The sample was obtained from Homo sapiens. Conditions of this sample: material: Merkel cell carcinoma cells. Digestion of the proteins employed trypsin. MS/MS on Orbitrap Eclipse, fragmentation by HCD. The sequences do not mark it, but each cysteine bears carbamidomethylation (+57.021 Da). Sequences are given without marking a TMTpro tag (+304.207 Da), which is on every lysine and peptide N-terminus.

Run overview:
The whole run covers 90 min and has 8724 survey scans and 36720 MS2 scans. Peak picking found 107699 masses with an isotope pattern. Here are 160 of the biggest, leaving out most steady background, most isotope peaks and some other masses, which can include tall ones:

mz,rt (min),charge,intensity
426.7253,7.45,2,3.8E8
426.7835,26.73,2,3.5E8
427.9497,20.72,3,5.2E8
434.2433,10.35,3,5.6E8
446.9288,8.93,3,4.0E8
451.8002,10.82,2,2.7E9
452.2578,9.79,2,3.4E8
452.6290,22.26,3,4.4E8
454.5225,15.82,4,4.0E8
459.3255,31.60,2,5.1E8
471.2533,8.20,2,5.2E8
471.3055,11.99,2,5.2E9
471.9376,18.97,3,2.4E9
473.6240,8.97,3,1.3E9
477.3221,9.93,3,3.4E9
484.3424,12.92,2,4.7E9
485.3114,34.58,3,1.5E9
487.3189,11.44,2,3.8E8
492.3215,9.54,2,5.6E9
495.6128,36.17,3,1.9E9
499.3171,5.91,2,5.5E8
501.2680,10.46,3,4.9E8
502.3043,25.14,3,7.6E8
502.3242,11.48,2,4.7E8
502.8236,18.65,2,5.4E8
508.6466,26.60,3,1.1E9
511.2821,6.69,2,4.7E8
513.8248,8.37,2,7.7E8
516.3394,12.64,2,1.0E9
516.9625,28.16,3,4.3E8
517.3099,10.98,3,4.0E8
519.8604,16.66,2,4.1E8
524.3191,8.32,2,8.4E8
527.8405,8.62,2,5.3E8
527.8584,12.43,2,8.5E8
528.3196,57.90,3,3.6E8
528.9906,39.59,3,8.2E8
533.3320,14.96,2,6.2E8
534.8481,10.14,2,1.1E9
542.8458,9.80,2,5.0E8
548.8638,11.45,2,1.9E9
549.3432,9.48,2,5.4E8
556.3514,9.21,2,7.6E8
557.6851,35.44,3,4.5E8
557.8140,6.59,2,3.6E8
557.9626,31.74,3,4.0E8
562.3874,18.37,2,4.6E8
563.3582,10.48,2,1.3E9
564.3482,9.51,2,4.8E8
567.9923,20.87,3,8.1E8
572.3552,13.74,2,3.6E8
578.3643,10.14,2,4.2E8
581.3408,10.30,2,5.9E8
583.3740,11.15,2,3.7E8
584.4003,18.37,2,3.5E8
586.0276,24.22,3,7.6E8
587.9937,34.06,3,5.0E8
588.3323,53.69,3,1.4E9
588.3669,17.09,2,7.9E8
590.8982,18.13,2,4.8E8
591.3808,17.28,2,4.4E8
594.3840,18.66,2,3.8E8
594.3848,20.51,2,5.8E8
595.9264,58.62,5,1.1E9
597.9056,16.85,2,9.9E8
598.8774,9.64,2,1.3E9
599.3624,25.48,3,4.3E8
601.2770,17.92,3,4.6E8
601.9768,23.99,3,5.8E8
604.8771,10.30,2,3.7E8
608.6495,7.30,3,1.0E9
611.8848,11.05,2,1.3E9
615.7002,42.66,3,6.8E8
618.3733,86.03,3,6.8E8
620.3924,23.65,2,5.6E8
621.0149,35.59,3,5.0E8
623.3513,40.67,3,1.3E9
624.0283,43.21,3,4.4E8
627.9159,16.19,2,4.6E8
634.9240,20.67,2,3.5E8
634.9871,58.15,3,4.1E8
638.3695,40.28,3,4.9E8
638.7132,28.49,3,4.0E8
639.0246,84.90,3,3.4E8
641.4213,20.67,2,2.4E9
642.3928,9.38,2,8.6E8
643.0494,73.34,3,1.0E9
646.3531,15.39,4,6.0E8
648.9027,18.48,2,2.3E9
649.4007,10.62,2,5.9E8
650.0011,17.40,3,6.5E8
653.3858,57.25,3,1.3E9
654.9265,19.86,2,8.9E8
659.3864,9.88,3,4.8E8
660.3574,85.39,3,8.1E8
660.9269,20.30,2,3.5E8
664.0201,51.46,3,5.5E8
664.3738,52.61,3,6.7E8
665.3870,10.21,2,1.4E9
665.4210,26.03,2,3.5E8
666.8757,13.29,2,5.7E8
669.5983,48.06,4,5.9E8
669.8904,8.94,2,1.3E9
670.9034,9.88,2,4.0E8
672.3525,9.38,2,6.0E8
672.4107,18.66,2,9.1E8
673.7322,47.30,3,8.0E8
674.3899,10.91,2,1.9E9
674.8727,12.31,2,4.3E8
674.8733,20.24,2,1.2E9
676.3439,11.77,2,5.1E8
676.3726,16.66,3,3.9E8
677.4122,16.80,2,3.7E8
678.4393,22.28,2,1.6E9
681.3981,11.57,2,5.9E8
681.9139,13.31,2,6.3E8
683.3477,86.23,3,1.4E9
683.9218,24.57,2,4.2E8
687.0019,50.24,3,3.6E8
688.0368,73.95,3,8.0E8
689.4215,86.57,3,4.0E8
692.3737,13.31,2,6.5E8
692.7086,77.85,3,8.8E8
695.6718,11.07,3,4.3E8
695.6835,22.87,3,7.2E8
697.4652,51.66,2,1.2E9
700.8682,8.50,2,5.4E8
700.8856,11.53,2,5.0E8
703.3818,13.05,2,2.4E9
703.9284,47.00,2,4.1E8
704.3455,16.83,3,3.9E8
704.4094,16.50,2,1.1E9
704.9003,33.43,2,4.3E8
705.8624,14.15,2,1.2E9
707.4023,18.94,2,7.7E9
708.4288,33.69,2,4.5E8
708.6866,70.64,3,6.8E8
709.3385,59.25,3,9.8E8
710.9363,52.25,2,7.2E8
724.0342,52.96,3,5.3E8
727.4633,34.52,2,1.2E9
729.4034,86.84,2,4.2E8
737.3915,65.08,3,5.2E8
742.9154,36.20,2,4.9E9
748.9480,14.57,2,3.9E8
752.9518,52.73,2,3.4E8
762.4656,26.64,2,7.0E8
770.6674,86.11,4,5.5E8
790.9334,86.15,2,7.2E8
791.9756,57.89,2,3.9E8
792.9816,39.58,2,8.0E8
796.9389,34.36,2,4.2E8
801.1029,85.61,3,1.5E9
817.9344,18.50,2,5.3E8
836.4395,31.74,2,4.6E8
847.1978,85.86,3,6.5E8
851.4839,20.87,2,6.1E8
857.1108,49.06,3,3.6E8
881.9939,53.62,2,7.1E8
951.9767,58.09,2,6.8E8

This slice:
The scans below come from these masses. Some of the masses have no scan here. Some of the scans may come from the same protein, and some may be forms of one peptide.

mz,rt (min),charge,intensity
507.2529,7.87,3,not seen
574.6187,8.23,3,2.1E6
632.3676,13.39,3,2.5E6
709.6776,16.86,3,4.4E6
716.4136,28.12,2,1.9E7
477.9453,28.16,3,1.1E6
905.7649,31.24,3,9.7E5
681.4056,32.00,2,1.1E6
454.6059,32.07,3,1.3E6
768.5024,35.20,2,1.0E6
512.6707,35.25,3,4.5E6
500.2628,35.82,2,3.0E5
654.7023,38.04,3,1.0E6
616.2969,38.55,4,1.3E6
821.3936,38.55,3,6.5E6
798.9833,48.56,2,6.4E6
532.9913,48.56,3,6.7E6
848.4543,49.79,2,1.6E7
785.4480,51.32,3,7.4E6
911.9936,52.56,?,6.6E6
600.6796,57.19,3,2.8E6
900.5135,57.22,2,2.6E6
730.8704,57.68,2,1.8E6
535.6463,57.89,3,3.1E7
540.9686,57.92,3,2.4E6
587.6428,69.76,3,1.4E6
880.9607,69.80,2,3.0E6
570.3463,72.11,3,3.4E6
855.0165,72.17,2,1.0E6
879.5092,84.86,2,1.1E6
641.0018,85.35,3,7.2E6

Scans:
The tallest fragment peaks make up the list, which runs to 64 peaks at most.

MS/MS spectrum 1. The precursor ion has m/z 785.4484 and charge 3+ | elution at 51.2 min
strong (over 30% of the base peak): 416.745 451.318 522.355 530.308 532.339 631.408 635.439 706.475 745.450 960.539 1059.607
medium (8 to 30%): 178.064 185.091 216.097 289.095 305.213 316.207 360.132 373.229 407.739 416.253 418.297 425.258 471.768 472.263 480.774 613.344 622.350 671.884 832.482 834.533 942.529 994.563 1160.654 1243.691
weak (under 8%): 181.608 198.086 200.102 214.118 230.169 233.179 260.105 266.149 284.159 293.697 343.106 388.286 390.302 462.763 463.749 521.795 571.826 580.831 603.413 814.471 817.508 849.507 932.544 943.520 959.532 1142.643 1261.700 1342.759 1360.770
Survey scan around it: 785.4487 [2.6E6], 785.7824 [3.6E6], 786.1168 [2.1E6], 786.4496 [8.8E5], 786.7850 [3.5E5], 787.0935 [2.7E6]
Possible sequences:
1) INVGGGLSGDHCKK [good, 90%]
Peak assignments: 451.32 y1+; 418.30 b1+; 532.34 b2+; 631.41 b3+; 745.45 b5+; 1059.61 b9+; 390.30 a1+; 603.41 a3+; 214.12 VGG internal; 305.21 tag ion

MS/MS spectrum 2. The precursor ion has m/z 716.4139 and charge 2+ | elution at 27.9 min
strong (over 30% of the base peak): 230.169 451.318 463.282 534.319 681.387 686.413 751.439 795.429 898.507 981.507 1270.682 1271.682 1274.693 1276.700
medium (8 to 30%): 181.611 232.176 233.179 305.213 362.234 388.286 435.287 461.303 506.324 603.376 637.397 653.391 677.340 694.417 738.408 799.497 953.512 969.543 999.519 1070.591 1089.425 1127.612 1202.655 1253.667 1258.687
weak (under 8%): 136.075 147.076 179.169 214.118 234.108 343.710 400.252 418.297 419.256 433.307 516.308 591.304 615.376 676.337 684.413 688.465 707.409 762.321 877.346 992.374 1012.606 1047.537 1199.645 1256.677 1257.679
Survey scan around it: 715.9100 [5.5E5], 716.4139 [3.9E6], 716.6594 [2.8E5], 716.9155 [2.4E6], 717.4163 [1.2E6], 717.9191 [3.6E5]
Possible sequences:
1) GTAFGGWK [firm, 99%]
Peak assignments: 451.32 y1+; 637.40 y2+; 694.42 y3+; 751.44 y4+; 898.51 y5+; 969.54 y6+; 1070.59 y7+; 362.23 b1+; 463.28 b2+; 534.32 b3+; 681.39 b4+; 738.41 b5+; 795.43 b6+; 981.51 b7+; 433.31 y1-H2O+; 516.31 b3-H2O+; 435.29 a2+; 506.32 a3+; 653.39 a4+; 953.51 a7+; 707.41 p-H2O++; 305.21 tag ion

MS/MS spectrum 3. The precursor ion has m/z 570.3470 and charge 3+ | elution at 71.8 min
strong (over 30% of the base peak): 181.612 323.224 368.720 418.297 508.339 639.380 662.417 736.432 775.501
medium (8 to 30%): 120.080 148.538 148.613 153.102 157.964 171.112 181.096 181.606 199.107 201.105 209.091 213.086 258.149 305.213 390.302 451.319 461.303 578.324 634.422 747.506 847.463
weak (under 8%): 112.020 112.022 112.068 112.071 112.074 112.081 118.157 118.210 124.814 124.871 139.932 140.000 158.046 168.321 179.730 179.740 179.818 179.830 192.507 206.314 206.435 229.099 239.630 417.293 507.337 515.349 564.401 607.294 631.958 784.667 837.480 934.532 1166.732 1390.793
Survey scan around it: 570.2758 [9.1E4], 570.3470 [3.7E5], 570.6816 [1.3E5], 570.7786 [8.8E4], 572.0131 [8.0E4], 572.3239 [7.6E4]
Possible sequences:
1) LPFLPTPMGK [firm, 99%]
Peak assignments: 451.32 y1+; 508.34 y2+; 639.38 y3+; 736.43 y4+; 368.72 y4++; 837.48 y5+; 934.53 y6+; 418.30 b1+; 515.35 b2+; 662.42 b3+; 775.50 b4+; 390.30 a1+; 634.42 a3+; 747.51 a4+; 171.11 PT-CO internal; 181.10 PT-H2O internal; 199.11 PT internal; 201.11 PM-CO internal; 229.10 PM internal; 120.08 imm F; 305.21 tag ion

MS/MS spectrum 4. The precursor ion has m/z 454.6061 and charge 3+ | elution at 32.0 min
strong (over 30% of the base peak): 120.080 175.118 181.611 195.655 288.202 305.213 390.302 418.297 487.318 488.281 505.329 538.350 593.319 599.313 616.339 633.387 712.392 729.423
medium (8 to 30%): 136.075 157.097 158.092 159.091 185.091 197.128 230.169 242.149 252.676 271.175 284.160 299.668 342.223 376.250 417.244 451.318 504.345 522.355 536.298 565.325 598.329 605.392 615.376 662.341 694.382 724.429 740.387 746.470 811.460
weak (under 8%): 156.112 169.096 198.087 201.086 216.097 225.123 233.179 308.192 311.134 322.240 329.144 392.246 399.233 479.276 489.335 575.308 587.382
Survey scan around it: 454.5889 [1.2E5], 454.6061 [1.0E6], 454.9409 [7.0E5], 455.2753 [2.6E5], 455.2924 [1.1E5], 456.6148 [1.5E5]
Possible sequences:
1) ISQLQAELR [firm, 99%]
Peak assignments: 175.12 y1+; 288.20 y2+; 417.24 y3+; 488.28 y4+; 616.34 y5+; 729.42 y6+; 418.30 b1+; 505.33 b2+; 633.39 b3+; 746.47 b4+; 158.09 y1-NH3+; 271.18 y2-NH3+; 399.23 y3-H2O+; 598.33 y5-H2O+; 599.31 y5-NH3+; 299.67 y5-H2O++; 712.39 y6-NH3+; 487.32 b2-H2O+; 615.38 b3-H2O+; 390.30 a1+; 605.39 a3+; 198.09 SQ-H2O internal; 201.09 AE internal; 216.10 SQ internal; 242.15 QL internal; 311.13 QAE-H2O internal; 329.14 QAE internal; 305.21 tag ion

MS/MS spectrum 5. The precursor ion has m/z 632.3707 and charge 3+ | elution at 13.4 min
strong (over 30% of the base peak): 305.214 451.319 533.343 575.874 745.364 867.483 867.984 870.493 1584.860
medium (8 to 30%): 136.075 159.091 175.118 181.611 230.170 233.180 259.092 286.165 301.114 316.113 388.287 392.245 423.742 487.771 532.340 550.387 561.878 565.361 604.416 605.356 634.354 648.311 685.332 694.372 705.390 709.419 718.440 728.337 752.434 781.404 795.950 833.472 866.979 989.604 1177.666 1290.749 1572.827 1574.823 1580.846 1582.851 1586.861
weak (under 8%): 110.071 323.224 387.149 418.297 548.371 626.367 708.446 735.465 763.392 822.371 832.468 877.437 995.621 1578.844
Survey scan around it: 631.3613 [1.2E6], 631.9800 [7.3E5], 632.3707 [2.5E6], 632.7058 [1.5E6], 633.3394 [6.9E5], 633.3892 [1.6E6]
Possible sequences:
1) SGGVIKPPAMSSR [firm, 99%]
Peak assignments: 175.12 y1+; 648.31 y6+; 745.36 y7+; 1177.67 y8+; 1290.75 y9+; 752.43 y12++; 392.25 b1+; 605.36 b4+; 718.44 b5+; 575.87 b6++; 708.45 b9++; 728.34 y7-NH3+; 626.37 p-H2O+++; 305.21 tag ion

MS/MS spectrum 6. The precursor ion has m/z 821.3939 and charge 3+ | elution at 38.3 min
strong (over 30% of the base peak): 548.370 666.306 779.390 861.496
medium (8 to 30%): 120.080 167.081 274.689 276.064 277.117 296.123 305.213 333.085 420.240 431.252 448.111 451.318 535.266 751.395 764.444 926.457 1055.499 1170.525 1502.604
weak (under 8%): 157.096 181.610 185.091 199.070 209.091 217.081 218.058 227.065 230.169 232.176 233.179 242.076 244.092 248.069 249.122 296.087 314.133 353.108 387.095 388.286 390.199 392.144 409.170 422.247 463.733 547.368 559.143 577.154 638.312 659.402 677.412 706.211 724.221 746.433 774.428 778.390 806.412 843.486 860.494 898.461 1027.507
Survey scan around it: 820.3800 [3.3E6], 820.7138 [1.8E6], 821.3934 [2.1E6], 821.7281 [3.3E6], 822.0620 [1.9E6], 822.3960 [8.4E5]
Possible sequences:
1) DDMIFEDCGDVPSEPK [firm, 99%]
Peak assignments: 451.32 y1+; 548.37 y2+; 274.69 y2++; 677.41 y3+; 764.44 y4+; 861.50 y5+; 431.25 y5++; 420.24 b1+; 535.27 b2+; 666.31 b3+; 779.39 b4+; 926.46 b5+; 1055.50 b6+; 1170.53 b7+; 1502.60 b10+; 659.40 y3-H2O+; 746.43 y4-H2O+; 843.49 y5-H2O+; 422.25 y5-H2O++; 638.31 a3+; 751.40 a4+; 898.46 a5+; 1027.51 a6+; 157.10 PS-CO internal; 167.08 PS-H2O internal; 185.09 PS internal; 199.07 SE-H2O internal; 217.08 SE internal; 218.06 CG internal; 248.07 DC-CO internal; 249.12 FE-CO internal; 276.06 DC internal; 277.12 FE internal; 296.12 PSE-H2O internal; 314.13 PSE internal; 333.09 DCG internal; 390.20 IFE internal; 392.14 FED internal; 448.11 DCGD internal; 120.08 imm F; 305.21 tag ion

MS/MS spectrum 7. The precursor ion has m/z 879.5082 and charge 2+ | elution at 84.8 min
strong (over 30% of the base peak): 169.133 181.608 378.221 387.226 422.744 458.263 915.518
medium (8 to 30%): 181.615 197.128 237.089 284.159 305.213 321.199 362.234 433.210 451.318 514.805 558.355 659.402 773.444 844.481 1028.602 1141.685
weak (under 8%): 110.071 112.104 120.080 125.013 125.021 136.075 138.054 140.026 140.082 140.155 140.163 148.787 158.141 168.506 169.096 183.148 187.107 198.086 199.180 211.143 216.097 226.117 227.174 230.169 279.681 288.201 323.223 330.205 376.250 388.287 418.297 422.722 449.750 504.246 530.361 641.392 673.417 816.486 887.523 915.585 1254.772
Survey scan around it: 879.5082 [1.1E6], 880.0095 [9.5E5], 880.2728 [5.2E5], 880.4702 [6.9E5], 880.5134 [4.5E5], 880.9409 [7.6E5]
Possible sequences:
1) GPVTNAAILLAPVSM [firm, 99%]
Peak assignments: 237.09 y2+; 433.21 y4+; 504.25 y5+; 362.23 b1+; 558.36 b3+; 659.40 b4+; 773.44 b5+; 844.48 b6+; 915.52 b7+; 1028.60 b8+; 1141.69 b9+; 1254.77 b10+; 641.39 b4-H2O+; 530.36 a3+; 816.49 a6+; 887.52 a7+; 284.16 PVS internal; 305.21 tag ion

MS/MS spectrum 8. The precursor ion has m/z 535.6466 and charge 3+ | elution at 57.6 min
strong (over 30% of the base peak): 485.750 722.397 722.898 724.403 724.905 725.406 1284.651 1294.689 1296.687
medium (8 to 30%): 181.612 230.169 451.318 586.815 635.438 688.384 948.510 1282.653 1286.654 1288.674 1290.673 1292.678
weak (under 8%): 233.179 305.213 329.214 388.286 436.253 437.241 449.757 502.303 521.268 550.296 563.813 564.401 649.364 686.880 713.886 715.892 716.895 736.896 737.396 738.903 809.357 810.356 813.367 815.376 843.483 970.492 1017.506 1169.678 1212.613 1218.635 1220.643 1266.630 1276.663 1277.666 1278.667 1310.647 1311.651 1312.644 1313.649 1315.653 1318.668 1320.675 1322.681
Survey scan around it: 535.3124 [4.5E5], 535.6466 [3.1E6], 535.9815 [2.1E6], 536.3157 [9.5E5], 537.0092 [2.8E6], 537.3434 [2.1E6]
Possible sequences:
1) MNVLADALK + a sodium ion in place of a proton (+21.982 Da) (site open) [tentative, 40%]
Peak assignments: 451.32 y1+; 564.40 y2+; 635.44 y3+; 843.48 y5+; 1169.68 y8+; 436.25 b1+; 550.30 b2+; 649.36 b3+; 970.49 b6+; 305.21 tag ion

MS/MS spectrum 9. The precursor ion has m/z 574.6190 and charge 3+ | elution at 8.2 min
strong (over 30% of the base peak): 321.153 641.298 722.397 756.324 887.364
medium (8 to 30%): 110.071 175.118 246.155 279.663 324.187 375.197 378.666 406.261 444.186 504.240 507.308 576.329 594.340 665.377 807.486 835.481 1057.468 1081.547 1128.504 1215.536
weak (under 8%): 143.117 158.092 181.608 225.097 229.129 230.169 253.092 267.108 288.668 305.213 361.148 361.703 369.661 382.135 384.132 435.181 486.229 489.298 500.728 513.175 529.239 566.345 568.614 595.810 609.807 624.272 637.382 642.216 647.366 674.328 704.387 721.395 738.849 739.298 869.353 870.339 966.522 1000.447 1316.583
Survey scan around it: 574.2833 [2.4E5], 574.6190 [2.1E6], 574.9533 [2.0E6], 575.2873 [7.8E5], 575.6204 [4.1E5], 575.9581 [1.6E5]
Possible sequences:
1) TTSAGIMDHEEAR [firm, 99%]
Peak assignments: 175.12 y1+; 246.16 y2+; 375.20 y3+; 504.24 y4+; 641.30 y5+; 321.15 y5++; 756.32 y6+; 378.67 y6++; 887.36 y7+; 444.19 y7++; 1000.45 y8+; 500.73 y8++; 1057.47 y9+; 529.24 y9++; 1128.50 y10+; 1215.54 y11+; 1316.58 y12+; 406.26 b1+; 507.31 b2+; 594.34 b3+; 665.38 b4+; 722.40 b5+; 835.48 b6+; 966.52 b7+; 1081.55 b8+; 609.81 b9++; 674.33 b10++; 738.85 b11++; 158.09 y1-NH3+; 229.13 y2-NH3+; 486.23 y4-H2O+; 624.27 y5-NH3+; 739.30 y6-NH3+; 369.66 y6-H2O++; 869.35 y7-H2O+; 870.34 y7-NH3+; 435.18 y7-H2O++; 489.30 b2-H2O+; 576.33 b3-H2O+; 647.37 b4-H2O+; 704.39 b5-H2O+; 566.35 a3+; 637.38 a4+; 807.49 a6+; 568.61 p-H2O+++; 225.10 DH-CO internal; 253.09 DH internal; 267.11 HE internal; 382.14 DHE internal; 384.13 MDH internal; 513.18 MDHE internal; 110.07 imm H; 305.21 tag ion

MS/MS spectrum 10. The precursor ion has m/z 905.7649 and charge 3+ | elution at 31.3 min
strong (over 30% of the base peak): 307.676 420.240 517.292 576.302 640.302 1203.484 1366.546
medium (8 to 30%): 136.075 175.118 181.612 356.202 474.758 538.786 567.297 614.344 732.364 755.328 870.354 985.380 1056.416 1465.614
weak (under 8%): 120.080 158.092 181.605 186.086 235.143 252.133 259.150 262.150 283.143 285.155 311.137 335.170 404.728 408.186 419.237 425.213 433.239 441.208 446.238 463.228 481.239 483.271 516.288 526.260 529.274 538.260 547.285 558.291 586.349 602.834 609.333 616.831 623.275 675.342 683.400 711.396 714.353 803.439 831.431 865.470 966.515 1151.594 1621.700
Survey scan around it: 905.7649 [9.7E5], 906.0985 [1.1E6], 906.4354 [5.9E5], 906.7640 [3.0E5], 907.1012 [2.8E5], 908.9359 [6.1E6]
Possible sequences:
1) DPPPPGTQGVVYFADDDNTYSR [firm, 99%]
Peak assignments: 175.12 y1+; 262.15 y2+; 425.21 y3+; 526.26 y4+; 640.30 y5+; 755.33 y6+; 870.35 y7+; 985.38 y8+; 1056.42 y9+; 1203.48 y10+; 1366.55 y11+; 1465.61 y12+; 1621.70 y14+; 420.24 b1+; 517.29 b2+; 614.34 b3+; 711.40 b4+; 865.47 b6+; 966.52 b7+; 1151.59 b9+; 158.09 y1-NH3+; 408.19 y3-NH3+; 623.28 y5-NH3+; 586.35 a3+; 683.40 a4+; 186.09 QG internal; 252.13 PPG internal; 283.14 YF-CO internal; 285.16 QGV internal; 311.14 YF internal; 441.21 PGTQG internal; 446.24 PPPPG internal; 481.24 VYFA internal; 538.26 PPGTQG internal; 547.29 PPPPGT internal; 120.08 imm F; 136.08 imm Y

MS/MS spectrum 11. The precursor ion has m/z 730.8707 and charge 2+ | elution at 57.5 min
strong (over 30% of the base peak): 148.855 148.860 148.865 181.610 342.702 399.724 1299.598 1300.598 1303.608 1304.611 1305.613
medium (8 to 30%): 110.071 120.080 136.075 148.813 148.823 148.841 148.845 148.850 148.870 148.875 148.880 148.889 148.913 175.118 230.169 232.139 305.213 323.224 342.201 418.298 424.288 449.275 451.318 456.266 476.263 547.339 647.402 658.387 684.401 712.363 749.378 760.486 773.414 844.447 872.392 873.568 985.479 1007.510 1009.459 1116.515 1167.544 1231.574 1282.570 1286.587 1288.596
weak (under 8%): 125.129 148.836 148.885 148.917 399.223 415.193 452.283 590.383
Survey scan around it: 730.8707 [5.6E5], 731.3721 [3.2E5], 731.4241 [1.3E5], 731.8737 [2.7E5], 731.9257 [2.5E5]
Possible sequences:
1) FMECLMIGR [good, 90%]
Peak assignments: 175.12 y1+; 232.14 y2+; 476.26 y4+; 749.38 y6+; 1009.46 y8+; 452.28 b1+; 712.36 b3+; 872.39 b4+; 985.48 b5+; 1116.52 b6+; 424.29 a1+; 120.08 imm F; 305.21 tag ion

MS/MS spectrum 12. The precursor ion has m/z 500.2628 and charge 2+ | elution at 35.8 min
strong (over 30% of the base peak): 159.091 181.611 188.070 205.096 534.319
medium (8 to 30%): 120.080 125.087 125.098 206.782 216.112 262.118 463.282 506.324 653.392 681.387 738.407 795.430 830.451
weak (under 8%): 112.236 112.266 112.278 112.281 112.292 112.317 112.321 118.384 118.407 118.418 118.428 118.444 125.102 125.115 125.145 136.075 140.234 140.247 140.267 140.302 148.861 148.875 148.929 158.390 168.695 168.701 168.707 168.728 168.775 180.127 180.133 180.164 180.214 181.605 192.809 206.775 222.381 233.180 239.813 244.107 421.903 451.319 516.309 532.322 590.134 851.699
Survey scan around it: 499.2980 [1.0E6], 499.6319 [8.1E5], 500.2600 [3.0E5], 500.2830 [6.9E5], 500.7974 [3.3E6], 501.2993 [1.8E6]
Relative to scan 2, this peptide measures about 432.30 Da lighter. The peaks in common include that scan's b2+, b3+, b4+, b5+ and b6+. Moved by the same mass: scan 2's y2+ to 205.10 (y1+ here), y3+ to 262.12 (y2+ here).
Possible sequences:
1) GTAFGGW [good, 95%]
Peak assignments: 205.10 y1+; 262.12 y2+; 463.28 b2+; 534.32 b3+; 681.39 b4+; 738.41 b5+; 795.43 b6+; 244.11 y2-H2O+; 516.31 b3-H2O+; 506.32 a3+; 653.39 a4+; 120.08 imm F; 159.09 imm W

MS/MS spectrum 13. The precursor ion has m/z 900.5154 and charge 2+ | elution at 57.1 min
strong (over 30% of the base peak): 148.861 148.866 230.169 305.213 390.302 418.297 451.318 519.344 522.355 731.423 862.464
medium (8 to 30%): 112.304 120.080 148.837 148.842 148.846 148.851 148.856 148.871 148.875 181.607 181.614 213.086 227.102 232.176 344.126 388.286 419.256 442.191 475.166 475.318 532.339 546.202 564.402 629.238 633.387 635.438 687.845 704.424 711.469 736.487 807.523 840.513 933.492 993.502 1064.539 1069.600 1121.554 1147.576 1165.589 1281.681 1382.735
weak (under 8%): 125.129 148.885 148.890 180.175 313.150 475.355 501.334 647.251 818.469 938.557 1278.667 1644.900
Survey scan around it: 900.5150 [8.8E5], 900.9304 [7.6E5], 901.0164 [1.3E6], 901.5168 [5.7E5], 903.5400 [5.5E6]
Possible sequences:
1) ITPDMMATLAK [firm, 99%]
Peak assignments: 451.32 y1+; 522.36 y2+; 635.44 y3+; 736.49 y4+; 807.52 y5+; 938.56 y6+; 1069.60 y7+; 1281.68 y9+; 1382.74 y10+; 418.30 b1+; 519.34 b2+; 731.42 b4+; 862.46 b5+; 993.50 b6+; 1064.54 b7+; 1165.59 b8+; 1278.67 b9+; 501.33 b2-H2O+; 1147.58 b8-H2O+; 390.30 a1+; 213.09 PD internal; 344.13 PDM internal; 475.17 PDMM internal; 546.20 PDMMA internal; 647.25 PDMMAT internal; 305.21 tag ion

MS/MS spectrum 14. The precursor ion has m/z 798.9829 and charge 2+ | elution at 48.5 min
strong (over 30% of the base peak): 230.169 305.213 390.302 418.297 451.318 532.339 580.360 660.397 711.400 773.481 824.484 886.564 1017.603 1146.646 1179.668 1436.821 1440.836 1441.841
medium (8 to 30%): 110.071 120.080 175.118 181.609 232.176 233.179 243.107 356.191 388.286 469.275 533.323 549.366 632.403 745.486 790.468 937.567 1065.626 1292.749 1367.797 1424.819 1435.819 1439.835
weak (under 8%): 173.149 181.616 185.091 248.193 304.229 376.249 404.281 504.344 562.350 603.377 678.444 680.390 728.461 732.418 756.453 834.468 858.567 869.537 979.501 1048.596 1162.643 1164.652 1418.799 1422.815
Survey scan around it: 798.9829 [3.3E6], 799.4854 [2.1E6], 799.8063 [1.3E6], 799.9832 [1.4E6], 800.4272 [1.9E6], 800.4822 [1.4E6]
Possible sequences:
1) INQILMEK [firm, 99%]
Peak assignments: 451.32 y1+; 580.36 y2+; 711.40 y3+; 824.48 y4+; 937.57 y5+; 1065.63 y6+; 1179.67 y7+; 418.30 b1+; 532.34 b2+; 660.40 b3+; 773.48 b4+; 886.56 b5+; 1017.60 b6+; 1146.65 b7+; 562.35 y2-H2O+; 1048.60 y6-NH3+; 1162.64 y7-NH3+; 756.45 b4-NH3+; 869.54 b5-NH3+; 390.30 a1+; 504.34 a2+; 632.40 a3+; 745.49 a4+; 858.57 a5+; 790.47 p-NH3++; 243.11 NQ internal; 356.19 NQI internal; 469.28 NQIL internal; 305.21 tag ion

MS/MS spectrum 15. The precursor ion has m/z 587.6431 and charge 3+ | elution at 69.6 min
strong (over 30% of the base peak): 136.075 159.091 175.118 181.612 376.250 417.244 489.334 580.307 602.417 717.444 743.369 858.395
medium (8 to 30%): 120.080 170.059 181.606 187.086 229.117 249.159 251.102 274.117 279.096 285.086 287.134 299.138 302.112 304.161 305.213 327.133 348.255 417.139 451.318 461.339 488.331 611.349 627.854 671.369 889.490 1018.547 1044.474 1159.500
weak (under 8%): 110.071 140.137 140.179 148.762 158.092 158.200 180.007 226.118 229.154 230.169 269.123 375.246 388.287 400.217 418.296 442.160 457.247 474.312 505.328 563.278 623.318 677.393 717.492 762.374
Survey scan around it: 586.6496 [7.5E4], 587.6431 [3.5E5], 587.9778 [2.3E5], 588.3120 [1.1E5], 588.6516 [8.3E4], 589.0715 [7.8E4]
Possible sequences:
1) AILDWDYYIER [firm, 99%]
Peak assignments: 175.12 y1+; 304.16 y2+; 417.24 y3+; 580.31 y4+; 743.37 y5+; 858.40 y6+; 1044.47 y7+; 1159.50 y8+; 376.25 b1+; 489.33 b2+; 602.42 b3+; 717.44 b4+; 1018.55 b6+; 158.09 y1-NH3+; 287.13 y2-NH3+; 400.22 y3-NH3+; 563.28 y4-NH3+; 348.26 a1+; 461.34 a2+; 229.12 LD internal; 251.10 DY-CO internal; 274.12 DW-CO internal; 279.10 DY internal; 299.14 YY-CO internal; 302.11 DW internal; 327.13 YY internal; 417.14 DWD internal; 442.16 DYY internal; 136.08 imm Y; 159.09 imm W; 305.21 tag ion

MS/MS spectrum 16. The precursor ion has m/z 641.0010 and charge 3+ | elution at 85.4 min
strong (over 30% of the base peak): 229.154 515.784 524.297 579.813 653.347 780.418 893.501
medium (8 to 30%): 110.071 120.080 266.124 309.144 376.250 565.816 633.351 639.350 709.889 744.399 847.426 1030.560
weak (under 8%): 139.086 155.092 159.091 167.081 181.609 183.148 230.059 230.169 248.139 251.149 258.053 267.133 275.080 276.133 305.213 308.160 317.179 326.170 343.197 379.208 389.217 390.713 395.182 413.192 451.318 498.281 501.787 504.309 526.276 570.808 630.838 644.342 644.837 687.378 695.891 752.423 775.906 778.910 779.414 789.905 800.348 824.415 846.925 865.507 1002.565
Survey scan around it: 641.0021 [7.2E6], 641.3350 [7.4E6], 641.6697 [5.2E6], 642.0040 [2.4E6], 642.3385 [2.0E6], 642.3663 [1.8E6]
Possible sequences:
1) AQEFIHQFLCNPL [firm, 99%]
Peak assignments: 229.15 y2+; 343.20 y3+; 376.25 b1+; 504.31 b2+; 633.35 b3+; 780.42 b4+; 893.50 b5+; 1030.56 b6+; 515.78 b6++; 579.81 b7++; 653.35 b8++; 709.89 b9++; 789.91 b10++; 846.93 b11++; 326.17 y3-NH3+; 570.81 b7-H2O++; 644.34 b8-H2O++; 752.42 a4+; 865.51 a5+; 1002.57 a6+; 248.14 QF-CO internal; 251.15 IH internal; 266.12 HQ internal; 275.08 CN internal; 276.13 QF internal; 379.21 IHQ internal; 389.22 QFL internal; 413.19 HQF internal; 526.28 FIHQ internal; 110.07 imm H; 120.08 imm F; 305.21 tag ion; 847.43 b11++ iso1

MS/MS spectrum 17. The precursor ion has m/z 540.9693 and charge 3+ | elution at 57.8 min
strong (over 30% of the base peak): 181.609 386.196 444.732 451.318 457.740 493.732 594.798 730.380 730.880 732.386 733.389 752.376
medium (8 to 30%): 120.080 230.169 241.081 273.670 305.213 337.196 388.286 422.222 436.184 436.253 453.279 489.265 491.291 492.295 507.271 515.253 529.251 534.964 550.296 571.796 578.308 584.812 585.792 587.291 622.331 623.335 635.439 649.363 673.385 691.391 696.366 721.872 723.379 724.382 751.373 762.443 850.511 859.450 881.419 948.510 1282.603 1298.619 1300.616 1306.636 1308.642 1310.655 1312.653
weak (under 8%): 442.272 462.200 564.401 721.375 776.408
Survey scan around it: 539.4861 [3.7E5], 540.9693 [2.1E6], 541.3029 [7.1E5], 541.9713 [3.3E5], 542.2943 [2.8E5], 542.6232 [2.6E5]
Possible sequences: unassigned

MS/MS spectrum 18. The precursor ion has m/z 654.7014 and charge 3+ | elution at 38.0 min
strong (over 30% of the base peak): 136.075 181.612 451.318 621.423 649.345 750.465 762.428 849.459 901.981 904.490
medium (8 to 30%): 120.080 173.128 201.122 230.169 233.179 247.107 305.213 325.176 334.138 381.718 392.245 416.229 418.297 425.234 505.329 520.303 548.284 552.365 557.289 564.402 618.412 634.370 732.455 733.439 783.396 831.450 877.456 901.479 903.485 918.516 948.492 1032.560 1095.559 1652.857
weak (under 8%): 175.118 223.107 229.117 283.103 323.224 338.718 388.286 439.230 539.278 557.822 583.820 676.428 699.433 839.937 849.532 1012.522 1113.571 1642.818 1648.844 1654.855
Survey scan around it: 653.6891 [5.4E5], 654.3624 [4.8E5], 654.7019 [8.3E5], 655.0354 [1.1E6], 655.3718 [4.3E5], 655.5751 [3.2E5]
Possible sequences:
1) SQELSYTVEGLK [firm, 99%]
Peak assignments: 451.32 y1+; 564.40 y2+; 621.42 y3+; 750.47 y4+; 849.53 y5+; 392.25 b1+; 520.30 b2+; 649.35 b3+; 762.43 b4+; 849.46 b5+; 1012.52 b6+; 1113.57 b7+; 732.46 y4-H2O+; 733.44 y4-NH3+; 831.45 b5-H2O+; 1095.56 b7-H2O+; 173.13 LS-CO internal; 201.12 LS internal; 229.12 VE internal; 136.08 imm Y; 305.21 tag ion

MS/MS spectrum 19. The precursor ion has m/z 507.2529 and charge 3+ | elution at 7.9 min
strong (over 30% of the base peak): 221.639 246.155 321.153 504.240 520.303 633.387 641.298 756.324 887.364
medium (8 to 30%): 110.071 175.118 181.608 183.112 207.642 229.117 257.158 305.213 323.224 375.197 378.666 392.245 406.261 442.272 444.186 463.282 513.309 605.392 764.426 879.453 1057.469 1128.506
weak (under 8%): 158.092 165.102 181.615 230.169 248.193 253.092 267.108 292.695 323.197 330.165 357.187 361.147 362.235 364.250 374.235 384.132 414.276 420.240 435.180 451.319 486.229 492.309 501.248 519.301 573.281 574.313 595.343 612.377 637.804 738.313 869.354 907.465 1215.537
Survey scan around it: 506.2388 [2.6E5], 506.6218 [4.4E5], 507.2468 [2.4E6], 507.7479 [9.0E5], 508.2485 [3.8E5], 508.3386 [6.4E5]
Relative to scan 9, this peptide measures about 202.10 Da lighter. Shared peaks include that scan's y5+, y5++, y6+, y6++, y7+, y7++, y9+ and y10+. Shifted by that mass: scan 9's b3+ to 392.25 (b1+ here), b4+ to 463.28 (b2+ here), b5+ to 520.30 (b3+ here), b6+ to 633.39 (b4+ here), b7+ to 764.43 (b5+ here).
Possible sequences:
1) SAGIMDHEEAR [firm, 99%]
Peak assignments: 175.12 y1+; 246.16 y2+; 375.20 y3+; 504.24 y4+; 641.30 y5+; 321.15 y5++; 756.32 y6+; 378.67 y6++; 887.36 y7+; 444.19 y7++; 1057.47 y9+; 1128.51 y10+; 392.25 b1+; 463.28 b2+; 520.30 b3+; 633.39 b4+; 764.43 b5+; 879.45 b6+; 573.28 b8++; 637.80 b9++; 158.09 y1-NH3+; 357.19 y3-H2O+; 486.23 y4-H2O+; 738.31 y6-H2O+; 869.35 y7-H2O+; 435.18 y7-H2O++; 364.25 a1+; 492.31 a3+; 605.39 a4+; 501.25 p-H2O+++; 253.09 DH internal; 267.11 HE internal; 384.13 MDH internal; 110.07 imm H; 305.21 tag ion

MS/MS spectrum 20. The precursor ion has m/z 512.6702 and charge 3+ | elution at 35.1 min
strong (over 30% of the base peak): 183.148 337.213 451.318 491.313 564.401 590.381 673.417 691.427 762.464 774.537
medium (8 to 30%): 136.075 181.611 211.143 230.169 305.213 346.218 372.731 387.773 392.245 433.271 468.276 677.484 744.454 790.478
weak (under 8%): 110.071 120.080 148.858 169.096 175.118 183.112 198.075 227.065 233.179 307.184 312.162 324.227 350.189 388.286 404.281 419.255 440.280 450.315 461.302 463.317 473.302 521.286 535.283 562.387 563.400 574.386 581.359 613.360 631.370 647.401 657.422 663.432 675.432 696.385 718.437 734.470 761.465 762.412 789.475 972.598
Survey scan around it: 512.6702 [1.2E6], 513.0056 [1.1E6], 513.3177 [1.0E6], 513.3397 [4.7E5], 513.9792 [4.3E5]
Possible sequences:
1) SVVTAPIIK [firm, 99%]
Peak assignments: 451.32 y1+; 564.40 y2+; 677.48 y3+; 774.54 y4+; 387.77 y4++; 392.25 b1+; 491.31 b2+; 590.38 b3+; 691.43 b4+; 762.46 b5+; 972.60 b7+; 473.30 b2-H2O+; 673.42 b4-H2O+; 744.45 b5-H2O+; 463.32 a2+; 562.39 a3+; 663.43 a4+; 734.47 a5+; 169.10 AP internal; 183.15 PI-CO internal; 211.14 PI internal; 324.23 PII internal; 305.21 tag ion

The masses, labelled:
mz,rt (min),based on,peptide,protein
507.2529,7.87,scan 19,SAGIMDHEEAR,RPS15A
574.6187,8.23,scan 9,TTSAGIMDHEEAR,RPS15A
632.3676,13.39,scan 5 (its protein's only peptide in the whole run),SGGVIKPPAMSSR,TFB2M (rests on one peptide)
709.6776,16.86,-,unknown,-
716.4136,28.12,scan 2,GTAFGGWK,ADH5
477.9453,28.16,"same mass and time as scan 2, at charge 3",GTAFGGWK,ADH5
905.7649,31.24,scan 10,DPPPPGTQGVVYFADDDNTYSR,B3GAT3
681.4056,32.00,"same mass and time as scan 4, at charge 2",ISQLQAELR,B3GAT3
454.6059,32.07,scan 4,ISQLQAELR,B3GAT3
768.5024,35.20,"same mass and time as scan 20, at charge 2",SVVTAPIIK,NFRKB
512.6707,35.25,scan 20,SVVTAPIIK,NFRKB
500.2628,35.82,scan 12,GTAFGGW,ADH5
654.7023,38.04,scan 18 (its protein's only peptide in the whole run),SQELSYTVEGLK,USH2A (rests on one peptide)
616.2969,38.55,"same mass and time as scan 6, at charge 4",DDMIFEDCGDVPSEPK,ATP1B1
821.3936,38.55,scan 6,DDMIFEDCGDVPSEPK,ATP1B1
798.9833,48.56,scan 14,INQILMEK,INTS3
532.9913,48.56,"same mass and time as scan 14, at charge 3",INQILMEK,INTS3
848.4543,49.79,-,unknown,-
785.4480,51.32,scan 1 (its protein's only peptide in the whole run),INVGGGLSGDHCKK,C8A (rests on one peptide)
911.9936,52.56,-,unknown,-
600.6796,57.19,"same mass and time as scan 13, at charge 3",ITPDMMATLAK,NFRKB
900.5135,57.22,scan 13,ITPDMMATLAK,NFRKB
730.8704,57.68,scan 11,FMECLMIGR,INTS3
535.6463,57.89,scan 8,"MNVLADALK and a sodium ion in place of a proton (+21.982 Da), position not fixed by the fragments (only a guess)","RPS15A, if the peptide is right"
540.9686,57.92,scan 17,unknown,-
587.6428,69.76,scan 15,AILDWDYYIER,POLE
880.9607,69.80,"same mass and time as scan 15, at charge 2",AILDWDYYIER,POLE
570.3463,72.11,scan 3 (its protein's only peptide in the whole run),LPFLPTPMGK,HACL1 (rests on one peptide)
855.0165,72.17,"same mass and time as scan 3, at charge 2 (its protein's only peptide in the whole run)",LPFLPTPMGK,HACL1 (rests on one peptide)
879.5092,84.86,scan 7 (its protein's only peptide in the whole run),GPVTNAAILLAPVSM,WDR18 (rests on one peptide)
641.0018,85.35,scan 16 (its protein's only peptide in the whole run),AQEFIHQFLCNPL,INPP5B (rests on one peptide)

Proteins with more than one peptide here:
- Scans 2 and 12: 2 peptides of Alcohol dehydrogenase class-3 (ADH5, P11766). These scans cover residues 316-323 of its 374 residues.
- Scans 4 and 10: 2 peptides of Galactosylgalactosylxylosylprotein 3-beta-glucuronosyltransferase 3 (B3GAT3, O94766). These scans cover residues 51-59 and 180-201 of its 335 residues.
- Scans 9 and 19: 2 peptides of Small ribosomal subunit protein uS8 (RPS15A, P62244). These scans cover residues 105-117 of its 130 residues. Scan 8 may belong here too.
- Scans 11 and 14: 2 peptides of Integrator complex subunit 3 (INTS3, Q68E01). These scans cover residues 126-133 and 245-253 of its 1043 residues.
- Scans 13 and 20: 2 peptides of Nuclear factor related to kappa-B-binding protein (NFRKB, Q6P4R8). These scans cover residues 972-982 and 1199-1207 of its 1299 residues.